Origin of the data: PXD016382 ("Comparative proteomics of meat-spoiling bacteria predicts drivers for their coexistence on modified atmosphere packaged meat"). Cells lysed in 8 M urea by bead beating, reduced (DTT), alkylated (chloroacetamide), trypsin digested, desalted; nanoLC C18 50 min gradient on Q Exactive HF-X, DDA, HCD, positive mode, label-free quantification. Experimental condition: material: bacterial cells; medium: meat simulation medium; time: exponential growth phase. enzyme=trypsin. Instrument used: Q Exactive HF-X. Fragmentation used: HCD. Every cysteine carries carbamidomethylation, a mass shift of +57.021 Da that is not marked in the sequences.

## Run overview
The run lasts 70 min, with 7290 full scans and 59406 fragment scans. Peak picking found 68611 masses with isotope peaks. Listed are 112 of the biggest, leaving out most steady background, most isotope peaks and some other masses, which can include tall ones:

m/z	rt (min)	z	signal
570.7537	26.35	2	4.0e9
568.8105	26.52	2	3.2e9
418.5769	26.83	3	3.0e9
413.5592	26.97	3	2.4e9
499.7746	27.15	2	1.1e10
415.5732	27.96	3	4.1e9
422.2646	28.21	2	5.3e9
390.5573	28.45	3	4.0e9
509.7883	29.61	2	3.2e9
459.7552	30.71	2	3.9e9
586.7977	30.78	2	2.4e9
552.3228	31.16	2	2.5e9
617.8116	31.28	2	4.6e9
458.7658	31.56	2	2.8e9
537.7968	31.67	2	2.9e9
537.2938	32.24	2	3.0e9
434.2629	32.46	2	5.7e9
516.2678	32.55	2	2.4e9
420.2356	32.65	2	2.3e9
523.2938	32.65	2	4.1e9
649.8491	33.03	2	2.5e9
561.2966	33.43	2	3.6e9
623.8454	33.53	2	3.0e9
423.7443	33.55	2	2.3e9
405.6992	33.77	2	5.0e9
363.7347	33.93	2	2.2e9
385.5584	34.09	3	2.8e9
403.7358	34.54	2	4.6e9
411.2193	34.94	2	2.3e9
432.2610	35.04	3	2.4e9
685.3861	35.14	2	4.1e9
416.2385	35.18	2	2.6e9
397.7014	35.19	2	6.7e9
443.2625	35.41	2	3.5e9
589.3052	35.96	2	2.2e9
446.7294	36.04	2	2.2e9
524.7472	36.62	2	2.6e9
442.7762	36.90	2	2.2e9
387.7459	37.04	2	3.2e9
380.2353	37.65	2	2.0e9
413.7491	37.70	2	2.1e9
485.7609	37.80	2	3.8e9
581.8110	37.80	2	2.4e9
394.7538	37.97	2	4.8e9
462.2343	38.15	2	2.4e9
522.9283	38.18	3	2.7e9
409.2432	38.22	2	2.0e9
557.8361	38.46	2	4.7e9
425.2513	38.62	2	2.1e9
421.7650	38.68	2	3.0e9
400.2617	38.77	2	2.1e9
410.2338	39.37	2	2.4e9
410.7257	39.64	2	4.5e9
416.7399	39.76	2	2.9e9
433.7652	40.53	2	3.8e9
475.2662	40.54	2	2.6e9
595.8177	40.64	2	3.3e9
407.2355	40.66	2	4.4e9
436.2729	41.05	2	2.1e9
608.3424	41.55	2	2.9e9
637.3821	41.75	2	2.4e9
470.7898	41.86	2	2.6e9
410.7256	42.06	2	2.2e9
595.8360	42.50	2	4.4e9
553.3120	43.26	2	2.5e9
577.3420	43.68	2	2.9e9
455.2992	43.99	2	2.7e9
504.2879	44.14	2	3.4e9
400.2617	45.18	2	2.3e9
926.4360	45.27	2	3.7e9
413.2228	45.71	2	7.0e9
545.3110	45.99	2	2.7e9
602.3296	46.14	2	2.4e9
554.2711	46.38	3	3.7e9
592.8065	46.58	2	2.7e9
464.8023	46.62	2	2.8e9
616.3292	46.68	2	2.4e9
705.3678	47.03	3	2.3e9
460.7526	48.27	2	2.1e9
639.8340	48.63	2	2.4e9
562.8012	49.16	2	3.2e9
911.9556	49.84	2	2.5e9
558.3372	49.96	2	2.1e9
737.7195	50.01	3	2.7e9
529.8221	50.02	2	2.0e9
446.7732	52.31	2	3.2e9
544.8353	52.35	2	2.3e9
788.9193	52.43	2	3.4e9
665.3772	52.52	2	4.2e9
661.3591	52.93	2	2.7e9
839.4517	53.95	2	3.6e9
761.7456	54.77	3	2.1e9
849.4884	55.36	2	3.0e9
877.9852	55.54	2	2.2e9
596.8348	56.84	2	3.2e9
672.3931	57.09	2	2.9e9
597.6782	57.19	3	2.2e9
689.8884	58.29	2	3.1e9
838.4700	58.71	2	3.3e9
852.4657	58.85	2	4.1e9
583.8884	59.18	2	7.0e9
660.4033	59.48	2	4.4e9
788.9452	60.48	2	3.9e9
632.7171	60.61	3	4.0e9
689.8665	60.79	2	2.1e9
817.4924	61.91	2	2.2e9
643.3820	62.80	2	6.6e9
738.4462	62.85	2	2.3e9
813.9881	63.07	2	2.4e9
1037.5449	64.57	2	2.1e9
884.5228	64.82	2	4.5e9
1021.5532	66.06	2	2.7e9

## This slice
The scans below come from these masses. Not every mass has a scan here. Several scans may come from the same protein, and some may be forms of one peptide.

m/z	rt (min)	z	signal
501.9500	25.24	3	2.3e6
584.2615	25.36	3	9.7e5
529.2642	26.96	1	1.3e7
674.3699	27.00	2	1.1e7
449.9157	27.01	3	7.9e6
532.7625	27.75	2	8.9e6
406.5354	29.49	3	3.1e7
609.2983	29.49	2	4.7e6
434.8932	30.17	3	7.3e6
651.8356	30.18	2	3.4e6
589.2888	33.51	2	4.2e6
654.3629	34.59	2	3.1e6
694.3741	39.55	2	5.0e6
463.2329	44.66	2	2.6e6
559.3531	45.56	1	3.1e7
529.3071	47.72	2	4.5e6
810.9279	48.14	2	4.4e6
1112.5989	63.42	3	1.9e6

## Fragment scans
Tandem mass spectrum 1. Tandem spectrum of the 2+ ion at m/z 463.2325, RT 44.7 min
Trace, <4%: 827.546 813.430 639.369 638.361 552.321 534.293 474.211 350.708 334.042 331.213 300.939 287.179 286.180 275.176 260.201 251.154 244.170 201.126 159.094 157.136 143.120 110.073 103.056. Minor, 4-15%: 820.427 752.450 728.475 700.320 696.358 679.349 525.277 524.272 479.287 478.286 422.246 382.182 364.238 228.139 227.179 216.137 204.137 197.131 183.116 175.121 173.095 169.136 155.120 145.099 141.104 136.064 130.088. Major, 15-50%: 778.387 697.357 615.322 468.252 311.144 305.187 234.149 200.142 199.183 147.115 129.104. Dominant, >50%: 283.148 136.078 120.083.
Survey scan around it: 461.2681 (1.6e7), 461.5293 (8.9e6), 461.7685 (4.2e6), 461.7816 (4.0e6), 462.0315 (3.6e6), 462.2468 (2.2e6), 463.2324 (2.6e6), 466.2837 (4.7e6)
What each peak is: 147.12 is y(1), 234.15 is y(2), 305.19 is y(3), 468.25 is y(4), 615.32 is y(5), 778.39 is y(6), 311.14 is b(2), 129.10 is y(1)-H2O, 130.09 is y(1)-NH3, 216.14 is y(2)-H2O, 287.18 is y(3)-H2O, 283.15 is a(2), 382.18 is FYA internal, 474.21 is YFY internal, 120.08 is Imm-F, 136.08 is Imm-Y
Call: FYFYASK
Estimated confidence: 99%
Other contenders: none
Protein: Tetratricopeptide repeat protein (BTBSAS_70092, A0A2X0SEY9)

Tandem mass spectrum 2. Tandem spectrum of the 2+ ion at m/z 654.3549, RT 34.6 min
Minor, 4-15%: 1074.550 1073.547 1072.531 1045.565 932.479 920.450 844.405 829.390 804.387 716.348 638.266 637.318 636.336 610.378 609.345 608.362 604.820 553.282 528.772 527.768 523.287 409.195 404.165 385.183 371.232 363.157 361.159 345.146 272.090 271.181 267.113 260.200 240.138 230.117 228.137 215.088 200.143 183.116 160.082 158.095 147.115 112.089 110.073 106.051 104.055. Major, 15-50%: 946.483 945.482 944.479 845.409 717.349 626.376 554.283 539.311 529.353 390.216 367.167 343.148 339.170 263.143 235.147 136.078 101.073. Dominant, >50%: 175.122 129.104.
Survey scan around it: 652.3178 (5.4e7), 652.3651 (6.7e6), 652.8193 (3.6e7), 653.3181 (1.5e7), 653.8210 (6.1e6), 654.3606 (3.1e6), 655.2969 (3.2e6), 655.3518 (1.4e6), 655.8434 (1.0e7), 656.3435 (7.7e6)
What each peak is: 260.20 is y(2), 804.39 is y(7), 932.48 is y(8), 1045.57 is y(9), 523.29 is y(9)++, 604.82 is y(10)++, 263.14 is b(2), 920.45 is b(8), 371.23 is y(3)-NH3, 235.15 is a(2), 101.07 is Imm-Q, 136.08 is Imm-Y
Call: VYLKDEGDQKL
Estimated confidence: 99%
Other contenders: none
Protein: DNA ligase (ligA, A0A1D2LXL3)

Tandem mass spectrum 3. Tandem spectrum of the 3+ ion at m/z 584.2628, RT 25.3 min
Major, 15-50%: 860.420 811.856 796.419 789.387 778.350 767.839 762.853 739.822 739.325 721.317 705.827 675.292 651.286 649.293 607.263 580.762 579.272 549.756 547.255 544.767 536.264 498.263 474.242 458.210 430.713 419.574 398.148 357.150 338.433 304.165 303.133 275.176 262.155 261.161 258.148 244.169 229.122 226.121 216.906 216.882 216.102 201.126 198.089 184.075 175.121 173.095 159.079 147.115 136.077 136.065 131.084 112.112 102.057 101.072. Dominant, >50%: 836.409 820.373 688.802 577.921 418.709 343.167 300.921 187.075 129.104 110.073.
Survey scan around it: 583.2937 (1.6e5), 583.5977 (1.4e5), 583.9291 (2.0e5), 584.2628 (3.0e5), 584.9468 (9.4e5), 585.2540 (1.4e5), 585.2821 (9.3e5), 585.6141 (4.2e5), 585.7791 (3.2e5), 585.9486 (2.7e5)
What each peak is: none made
Call: no peptide assigned

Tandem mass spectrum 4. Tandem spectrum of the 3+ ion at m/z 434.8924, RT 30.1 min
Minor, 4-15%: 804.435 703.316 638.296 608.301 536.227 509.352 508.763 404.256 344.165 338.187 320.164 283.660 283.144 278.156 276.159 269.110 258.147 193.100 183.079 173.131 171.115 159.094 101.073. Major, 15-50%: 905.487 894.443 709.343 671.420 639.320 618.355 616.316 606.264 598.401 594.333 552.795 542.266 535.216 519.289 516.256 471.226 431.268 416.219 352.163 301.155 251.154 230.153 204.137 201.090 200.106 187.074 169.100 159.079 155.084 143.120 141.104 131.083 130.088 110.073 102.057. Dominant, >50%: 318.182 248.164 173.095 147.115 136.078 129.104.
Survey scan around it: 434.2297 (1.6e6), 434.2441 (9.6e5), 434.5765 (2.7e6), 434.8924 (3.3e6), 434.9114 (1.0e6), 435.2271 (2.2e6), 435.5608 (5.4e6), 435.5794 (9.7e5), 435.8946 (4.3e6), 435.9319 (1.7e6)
What each peak is: 147.12 is y(1), 204.14 is y(2), 318.18 is y(3), 431.27 is y(4), 594.33 is y(5), 894.44 is y(8), 516.26 is y(9)++, 616.32 is y(11)++, 159.08 is b(2), 709.34 is b(7), 129.10 is y(1)-H2O, 130.09 is y(1)-NH3, 301.16 is y(3)-NH3, 131.08 is a(2), 338.19 is SLH internal, 110.07 is Imm-H, 136.08 is Imm-Y
Call: ASLHNADYINGK
Estimated confidence: 99%
Other contenders: none
Protein: DNA ligase (ligA, A0A1D2LXL3)

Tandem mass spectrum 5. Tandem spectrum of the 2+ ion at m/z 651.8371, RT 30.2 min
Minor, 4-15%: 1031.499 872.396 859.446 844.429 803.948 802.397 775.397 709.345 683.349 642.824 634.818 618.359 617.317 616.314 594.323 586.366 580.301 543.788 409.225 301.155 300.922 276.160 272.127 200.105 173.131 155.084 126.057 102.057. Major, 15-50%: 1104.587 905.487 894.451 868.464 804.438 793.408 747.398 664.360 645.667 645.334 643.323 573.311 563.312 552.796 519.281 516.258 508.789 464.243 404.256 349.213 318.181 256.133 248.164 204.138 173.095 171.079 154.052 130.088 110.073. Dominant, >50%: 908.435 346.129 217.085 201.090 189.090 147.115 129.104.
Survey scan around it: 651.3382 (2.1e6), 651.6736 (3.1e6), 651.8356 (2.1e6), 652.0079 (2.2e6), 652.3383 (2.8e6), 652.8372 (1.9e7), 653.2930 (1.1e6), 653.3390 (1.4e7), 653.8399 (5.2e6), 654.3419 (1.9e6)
Same neutral mass as scan 4, at another charge and at about the same time. Shared peaks include that scan's y(1), y(2), y(3), y(5), y(8), y(9)++ and y(11)++.
What each peak is: 147.12 is y(1), 204.14 is y(2), 318.18 is y(3), 594.32 is y(5), 709.35 is y(6), 894.45 is y(8), 1031.50 is y(9), 516.26 is y(9)++, 616.31 is y(11)++, 409.23 is b(4), 872.40 is b(8), 129.10 is y(1)-H2O, 130.09 is y(1)-NH3, 301.16 is y(3)-NH3, 642.82 is p-H2O++, 643.32 is p-NH3++, 110.07 is Imm-H
Call: ASLHNADYINGK
Estimated confidence: 99%
Other contenders: none
Protein: DNA ligase (ligA, A0A1D2LXL3)

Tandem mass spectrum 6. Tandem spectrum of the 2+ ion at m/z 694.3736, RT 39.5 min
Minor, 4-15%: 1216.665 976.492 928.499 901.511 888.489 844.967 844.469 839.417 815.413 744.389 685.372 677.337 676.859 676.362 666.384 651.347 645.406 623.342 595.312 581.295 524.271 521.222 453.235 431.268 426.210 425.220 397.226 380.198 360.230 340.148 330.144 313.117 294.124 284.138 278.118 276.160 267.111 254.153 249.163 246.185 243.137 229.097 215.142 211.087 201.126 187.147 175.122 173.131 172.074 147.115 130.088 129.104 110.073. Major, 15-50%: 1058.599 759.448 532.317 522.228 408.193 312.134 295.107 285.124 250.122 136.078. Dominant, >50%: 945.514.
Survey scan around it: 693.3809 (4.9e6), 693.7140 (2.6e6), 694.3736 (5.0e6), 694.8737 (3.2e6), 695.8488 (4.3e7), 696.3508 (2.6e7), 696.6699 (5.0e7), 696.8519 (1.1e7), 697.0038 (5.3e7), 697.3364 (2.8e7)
What each peak is: 147.12 is y(1), 246.19 is y(2), 360.23 is y(3), 431.27 is y(4), 532.32 is y(5), 645.41 is y(6), 759.45 is y(7), 888.49 is y(8), 945.51 is y(9), 1058.60 is y(10), 1216.67 is y(12), 172.07 is b(2), 229.10 is b(3), 330.14 is b(4), 129.10 is y(1)-H2O, 130.09 is y(1)-NH3, 211.09 is b(3)-H2O, 312.13 is b(4)-H2O, 313.12 is b(4)-NH3, 425.22 is b(5)-H2O, 685.37 is p-H2O++, 187.15 is TI-CO internal, 215.14 is TI internal
Call: GNGTIGENITANVK
Estimated confidence: 99%
Other contenders: none
Protein: DNA ligase (ligA, A0A1D2LXL3)

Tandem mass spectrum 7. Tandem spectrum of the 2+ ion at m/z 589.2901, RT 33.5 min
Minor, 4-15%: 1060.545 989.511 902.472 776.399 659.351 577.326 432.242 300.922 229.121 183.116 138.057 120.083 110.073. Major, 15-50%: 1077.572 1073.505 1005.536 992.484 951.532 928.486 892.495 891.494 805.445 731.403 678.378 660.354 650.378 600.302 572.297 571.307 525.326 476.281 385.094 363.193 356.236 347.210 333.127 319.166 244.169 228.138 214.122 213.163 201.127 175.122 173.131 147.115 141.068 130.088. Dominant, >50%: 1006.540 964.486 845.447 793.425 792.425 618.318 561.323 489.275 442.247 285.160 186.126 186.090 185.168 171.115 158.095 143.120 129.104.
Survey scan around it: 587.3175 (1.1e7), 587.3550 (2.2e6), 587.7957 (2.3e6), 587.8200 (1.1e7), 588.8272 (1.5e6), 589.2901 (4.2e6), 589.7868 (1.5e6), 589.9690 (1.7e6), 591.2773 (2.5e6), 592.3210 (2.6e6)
What each peak is: 147.12 is y(1), 319.17 is y(3), 489.28 is y(5), 618.32 is y(6), 731.40 is y(7), 845.45 is y(8), 992.48 is y(9), 186.09 is b(2), 333.13 is b(3), 129.10 is y(1)-H2O, 130.09 is y(1)-NH3, 600.30 is y(6)-H2O, 928.49 is y(9)-CH4SO, 158.10 is a(2), 228.14 is GLG internal
Call: NAM(ox)NIEGLGDK
Estimated confidence: 99%
Other contenders: none
Protein: DNA ligase (ligA, A0A1D2LXL3)

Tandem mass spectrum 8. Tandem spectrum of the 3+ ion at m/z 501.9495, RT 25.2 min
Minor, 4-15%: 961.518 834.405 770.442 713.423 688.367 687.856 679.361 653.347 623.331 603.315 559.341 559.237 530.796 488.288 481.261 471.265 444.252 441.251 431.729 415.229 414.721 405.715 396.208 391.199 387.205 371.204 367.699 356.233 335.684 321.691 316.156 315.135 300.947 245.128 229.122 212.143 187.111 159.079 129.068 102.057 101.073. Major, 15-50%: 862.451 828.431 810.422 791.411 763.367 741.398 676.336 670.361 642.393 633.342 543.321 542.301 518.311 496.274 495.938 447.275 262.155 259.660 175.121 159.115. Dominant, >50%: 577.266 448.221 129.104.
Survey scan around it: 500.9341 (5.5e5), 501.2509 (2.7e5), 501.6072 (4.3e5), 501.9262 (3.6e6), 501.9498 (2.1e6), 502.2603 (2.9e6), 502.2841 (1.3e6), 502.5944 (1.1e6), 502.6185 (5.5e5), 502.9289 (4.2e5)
What each peak is: 175.12 is y(1), 447.28 is y(4), 518.31 is y(5), 259.66 is y(5)++, 633.34 is y(6), 367.70 is y(7)++, 791.41 is y(8), 396.21 is y(8)++, 862.45 is y(9), 431.73 is y(9)++, 961.52 is y(10), 481.26 is y(10)++, 530.80 is y(11)++, 688.37 is y(14)++, 444.25 is b(4), 543.32 is b(5), 642.39 is b(6), 713.42 is b(7), 770.44 is b(8), 387.21 is y(8)-H2O++, 679.36 is y(14)-H2O++, 212.14 is b(2)-H2O, 495.94 is p-H2O+++, 496.27 is p-NH3+++, 316.16 is TDV internal
Call: KTDVVVAGTDAGSKR
Estimated confidence: 98%
Other contenders: none
Protein: DNA ligase (ligA, A0A1D2LXL3)
Probable second peptide in the scan: KVQDAQASVEGESR, charge 3, m/z 501.93; its peaks: 262.16 is y(2), 356.23 is b(3), 391.20 is y(3), 448.22 is y(4), 471.27 is b(4), 542.30 is b(5), 577.27 is y(5), 670.36 is b(6), 676.34 is y(6), 741.40 is b(7), 763.37 is y(7), 828.43 is b(8), 834.41 is y(8)

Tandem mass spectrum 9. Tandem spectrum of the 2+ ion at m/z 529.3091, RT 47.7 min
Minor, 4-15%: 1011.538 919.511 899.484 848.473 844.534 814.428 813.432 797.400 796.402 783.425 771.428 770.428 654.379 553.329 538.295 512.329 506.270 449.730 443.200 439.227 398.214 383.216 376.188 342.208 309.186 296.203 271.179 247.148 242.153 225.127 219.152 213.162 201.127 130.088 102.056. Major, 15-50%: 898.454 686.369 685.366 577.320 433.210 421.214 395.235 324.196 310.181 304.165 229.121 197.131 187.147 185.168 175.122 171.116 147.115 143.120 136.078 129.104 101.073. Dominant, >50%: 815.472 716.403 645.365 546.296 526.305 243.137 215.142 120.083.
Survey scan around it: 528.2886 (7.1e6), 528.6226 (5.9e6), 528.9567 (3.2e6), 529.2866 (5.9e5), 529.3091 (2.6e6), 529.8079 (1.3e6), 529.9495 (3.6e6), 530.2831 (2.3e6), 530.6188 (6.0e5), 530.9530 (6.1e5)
What each peak is: 175.12 is y(1), 304.17 is y(2), 433.21 is y(3), 546.30 is y(4), 645.37 is y(5), 716.40 is y(6), 815.47 is y(7), 243.14 is b(2), 342.21 is b(3), 225.13 is b(2)-H2O, 324.20 is b(3)-H2O, 395.24 is b(4)-H2O, 102.06 is a(1), 215.14 is a(2)
Call: ELVAVLEER
Estimated confidence: 90%
Other contenders: none
Protein: Tetratricopeptide repeat protein (BTBSAS_70092, A0A2X0SEY9)
Probable second peptide in the scan: KPVGSGPFQFVEYK, charge 3, m/z 528.29; its peaks: 147.12 is y(1), 310.18 is y(2), 439.23 is y(3), 526.31 is b(6), 538.30 is y(4), 685.37 is y(5), 770.43 is b(8)

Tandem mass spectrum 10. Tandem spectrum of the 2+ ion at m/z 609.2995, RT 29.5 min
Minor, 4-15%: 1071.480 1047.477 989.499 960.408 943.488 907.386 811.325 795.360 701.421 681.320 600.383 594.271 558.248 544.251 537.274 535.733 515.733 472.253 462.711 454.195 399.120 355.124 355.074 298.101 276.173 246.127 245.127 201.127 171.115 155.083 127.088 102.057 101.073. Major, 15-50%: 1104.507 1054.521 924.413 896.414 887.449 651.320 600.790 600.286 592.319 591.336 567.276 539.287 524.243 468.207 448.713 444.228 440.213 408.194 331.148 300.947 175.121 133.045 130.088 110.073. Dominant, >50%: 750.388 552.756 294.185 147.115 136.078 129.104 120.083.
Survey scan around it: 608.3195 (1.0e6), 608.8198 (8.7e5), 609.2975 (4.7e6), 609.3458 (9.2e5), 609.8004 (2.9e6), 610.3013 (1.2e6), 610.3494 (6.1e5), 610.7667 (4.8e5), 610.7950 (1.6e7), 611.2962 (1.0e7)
What each peak is: 147.12 is y(1), 294.19 is y(2), 537.27 is y(4), 651.32 is y(5), 750.39 is y(6), 887.45 is y(7), 444.23 is y(7)++, 1047.48 is y(8), 524.24 is y(8)++, 1104.51 is y(9), 552.76 is y(9)++, 171.12 is b(2), 331.15 is b(3), 468.21 is b(4), 567.28 is b(5), 681.32 is b(6), 795.36 is b(7), 924.41 is b(8), 462.71 is b(8)++, 1071.48 is b(9), 129.10 is y(1)-H2O, 130.09 is y(1)-NH3, 276.17 is y(2)-H2O, 515.73 is y(8)-NH3++, 907.39 is b(8)-NH3, 454.20 is b(8)-NH3++, 440.21 is a(4), 539.29 is a(5), 896.41 is a(8), 600.29 is p-H2O++, 600.79 is p-NH3++, 298.10 is CH internal, 355.12 is GCH internal, 102.06 is Imm-E, 110.07 is Imm-H, 120.08 is Imm-F, 133.05 is Imm-C(cam)
Call: IGCHVNNEFK
Estimated confidence: 99%
Other contenders: none
Protein: DNA ligase (ligA, A0A1D2LXL3)

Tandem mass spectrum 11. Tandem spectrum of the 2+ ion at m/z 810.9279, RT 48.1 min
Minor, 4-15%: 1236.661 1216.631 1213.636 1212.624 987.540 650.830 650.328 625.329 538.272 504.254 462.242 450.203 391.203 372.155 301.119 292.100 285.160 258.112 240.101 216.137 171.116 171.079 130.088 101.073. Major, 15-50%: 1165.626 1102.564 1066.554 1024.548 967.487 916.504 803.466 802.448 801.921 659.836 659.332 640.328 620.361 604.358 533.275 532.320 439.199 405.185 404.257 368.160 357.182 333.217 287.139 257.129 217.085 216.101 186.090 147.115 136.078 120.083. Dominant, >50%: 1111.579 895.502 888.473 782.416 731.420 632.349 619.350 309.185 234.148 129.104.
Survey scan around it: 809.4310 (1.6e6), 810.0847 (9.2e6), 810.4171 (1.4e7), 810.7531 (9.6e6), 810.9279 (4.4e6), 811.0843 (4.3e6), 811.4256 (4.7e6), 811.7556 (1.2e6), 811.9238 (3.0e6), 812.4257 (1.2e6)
What each peak is: 147.12 is y(1), 625.33 is y(5), 967.49 is y(8), 1066.55 is y(9), 1165.63 is y(10), 1236.66 is y(11), 257.13 is b(2), 129.10 is y(1)-H2O, 130.09 is y(1)-NH3, 240.10 is b(2)-NH3, 368.16 is b(3)-NH3, 439.20 is b(4)-NH3, 538.27 is b(5)-NH3, 101.07 is a(1), 801.92 is p-H2O++, 136.08 is Imm-Y
Call: QQQAVVDQVESYVK
Estimated confidence: 98%
Other contenders: none
Protein: Tetratricopeptide repeat protein (BTBSAS_70092, A0A2X0SEY9)
Probable second peptide in the scan: KFDAAVVANADNTSELYSQAVSK, charge 3, m/z 810.08; its peaks: 234.15 is y(2), 333.22 is y(3), 391.20 is b(3), 404.26 is y(4), 462.24 is b(4), 532.32 is y(5), 619.35 is y(6), 632.35 is b(6), 731.42 is b(7), 782.42 is y(7), 895.50 is y(8), 916.50 is b(9), 987.54 is b(10), 1024.55 is y(9), 1102.56 is b(11), 1111.58 is y(10), 1212.62 is y(11)

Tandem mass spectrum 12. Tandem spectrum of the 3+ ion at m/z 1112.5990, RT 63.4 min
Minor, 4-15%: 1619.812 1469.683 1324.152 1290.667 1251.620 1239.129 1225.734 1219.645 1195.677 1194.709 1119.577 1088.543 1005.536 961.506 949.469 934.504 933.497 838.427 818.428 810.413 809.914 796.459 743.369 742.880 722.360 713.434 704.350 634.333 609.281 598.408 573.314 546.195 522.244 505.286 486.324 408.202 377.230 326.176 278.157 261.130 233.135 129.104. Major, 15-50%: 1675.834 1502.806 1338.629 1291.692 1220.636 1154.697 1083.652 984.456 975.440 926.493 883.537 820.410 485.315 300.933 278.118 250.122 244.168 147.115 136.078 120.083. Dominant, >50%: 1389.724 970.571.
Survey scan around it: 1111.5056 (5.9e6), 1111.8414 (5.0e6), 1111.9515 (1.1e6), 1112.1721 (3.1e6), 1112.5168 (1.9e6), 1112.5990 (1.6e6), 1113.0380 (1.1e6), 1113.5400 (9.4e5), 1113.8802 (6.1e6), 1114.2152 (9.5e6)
What each peak is: none made
Call: no confident match

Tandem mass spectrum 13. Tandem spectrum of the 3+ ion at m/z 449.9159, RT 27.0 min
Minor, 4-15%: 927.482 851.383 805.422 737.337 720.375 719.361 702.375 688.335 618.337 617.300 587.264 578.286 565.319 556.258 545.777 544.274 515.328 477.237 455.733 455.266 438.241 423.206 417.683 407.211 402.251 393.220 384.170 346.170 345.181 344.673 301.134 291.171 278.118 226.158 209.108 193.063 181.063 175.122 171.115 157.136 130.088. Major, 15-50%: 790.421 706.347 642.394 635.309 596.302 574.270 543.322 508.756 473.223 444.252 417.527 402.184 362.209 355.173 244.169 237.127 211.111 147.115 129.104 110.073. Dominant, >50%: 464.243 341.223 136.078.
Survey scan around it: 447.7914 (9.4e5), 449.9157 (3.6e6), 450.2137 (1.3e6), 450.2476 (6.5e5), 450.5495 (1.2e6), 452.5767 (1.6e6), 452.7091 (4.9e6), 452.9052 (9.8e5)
Relative to scan 8, this peptide measures about 156.10 Da lighter. Shared peaks include that scan's b(4), b(5) and b(6). Shifted by that mass: scan 8's y(4) to 291.17 (y(3) here), y(5) to 362.21 (y(4) here), y(6) to 477.24 (y(5) here), y(8) to 635.31 (y(7) here), y(9) to 706.35 (y(8) here).
What each peak is: 147.12 is y(1), 291.17 is y(3), 362.21 is y(4), 477.24 is y(5), 578.29 is y(6), 635.31 is y(7), 706.35 is y(8), 805.42 is y(9), 345.18 is b(3), 444.25 is b(4), 543.32 is b(5), 642.39 is b(6), 129.10 is y(1)-H2O, 130.09 is y(1)-NH3, 617.30 is y(7)-H2O, 688.34 is y(8)-H2O, 344.67 is y(8)-H2O++, 515.33 is a(5)
Call: KTDVVVAGTDAGSK
Estimated confidence: 99%
Other contenders: none
Protein: DNA ligase (ligA, A0A1D2LXL3)

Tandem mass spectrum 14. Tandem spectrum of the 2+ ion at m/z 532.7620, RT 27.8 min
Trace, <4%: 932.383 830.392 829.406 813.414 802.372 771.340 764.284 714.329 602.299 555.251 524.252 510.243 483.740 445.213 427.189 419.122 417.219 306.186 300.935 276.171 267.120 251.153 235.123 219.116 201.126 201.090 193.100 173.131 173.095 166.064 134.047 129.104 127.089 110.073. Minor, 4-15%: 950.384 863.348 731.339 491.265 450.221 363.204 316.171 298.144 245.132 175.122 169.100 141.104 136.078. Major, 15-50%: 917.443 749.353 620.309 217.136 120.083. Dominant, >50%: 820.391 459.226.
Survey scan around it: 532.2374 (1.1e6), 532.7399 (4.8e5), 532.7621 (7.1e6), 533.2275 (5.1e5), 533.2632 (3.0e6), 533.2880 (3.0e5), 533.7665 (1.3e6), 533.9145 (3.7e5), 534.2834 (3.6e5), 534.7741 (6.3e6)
What each peak is: 175.12 is y(1), 276.17 is y(2), 363.20 is y(3), 491.27 is y(4), 620.31 is y(5), 749.35 is y(6), 820.39 is y(7), 917.44 is y(8), 459.23 is y(8)++, 245.13 is b(2), 316.17 is b(3), 445.21 is b(4), 602.30 is y(5)-H2O, 731.34 is y(6)-H2O, 450.22 is y(8)-H2O++, 771.34 is b(7)-H2O, 217.14 is a(2), 417.22 is a(4), 524.25 is p-NH3++, 141.10 is PA-CO internal, 169.10 is PA internal, 173.10 is AE-CO internal, 201.09 is AE internal, 298.14 is PAE internal, 427.19 is PAEE internal, 555.25 is PAEEQ internal, 120.08 is Imm-F
Call: FPAEEQSTR
Estimated confidence: 99%
Other contenders: none
Protein: DNA ligase (ligA, A0A1D2LXL3)

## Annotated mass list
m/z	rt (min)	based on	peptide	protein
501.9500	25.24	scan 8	KTDVVVAGTDAGSKR	ligA
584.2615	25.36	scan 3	unlabelled	-
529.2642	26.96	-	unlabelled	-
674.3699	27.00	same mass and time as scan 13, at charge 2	KTDVVVAGTDAGSK	ligA
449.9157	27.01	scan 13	KTDVVVAGTDAGSK	ligA
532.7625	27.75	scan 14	FPAEEQSTR	ligA
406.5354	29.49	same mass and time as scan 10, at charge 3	IGCHVNNEFK	ligA
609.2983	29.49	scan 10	IGCHVNNEFK	ligA
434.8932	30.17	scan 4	ASLHNADYINGK	ligA
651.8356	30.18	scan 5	ASLHNADYINGK	ligA
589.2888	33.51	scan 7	NAM(ox)NIEGLGDK	ligA
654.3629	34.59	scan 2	VYLKDEGDQKL	ligA
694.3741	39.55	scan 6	GNGTIGENITANVK	ligA
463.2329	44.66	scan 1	FYFYASK	Tetratricopeptide repeat protein (A0A2X0SEY9)
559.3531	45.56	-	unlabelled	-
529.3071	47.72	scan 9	ELVAVLEER	Tetratricopeptide repeat protein (A0A2X0SEY9)
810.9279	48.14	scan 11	QQQAVVDQVESYVK	Tetratricopeptide repeat protein (A0A2X0SEY9)
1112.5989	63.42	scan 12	unlabelled	-

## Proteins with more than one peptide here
- Scans 1, 9 and 11: 3 peptides of Tetratricopeptide repeat protein (BTBSAS_70092, A0A2X0SEY9). These scans cover residues 124-132, 155-168 and 293-299 of its 505 residues.
- Scans 2, 4, 5, 6, 7, 8, 10, 13 and 14: 8 peptides of DNA ligase (ligA, A0A1D2LXL3). These scans cover residues 133-146, 241-250, 307-315, 348-359, 438-448, 628-642 and 660-670 of its 670 residues.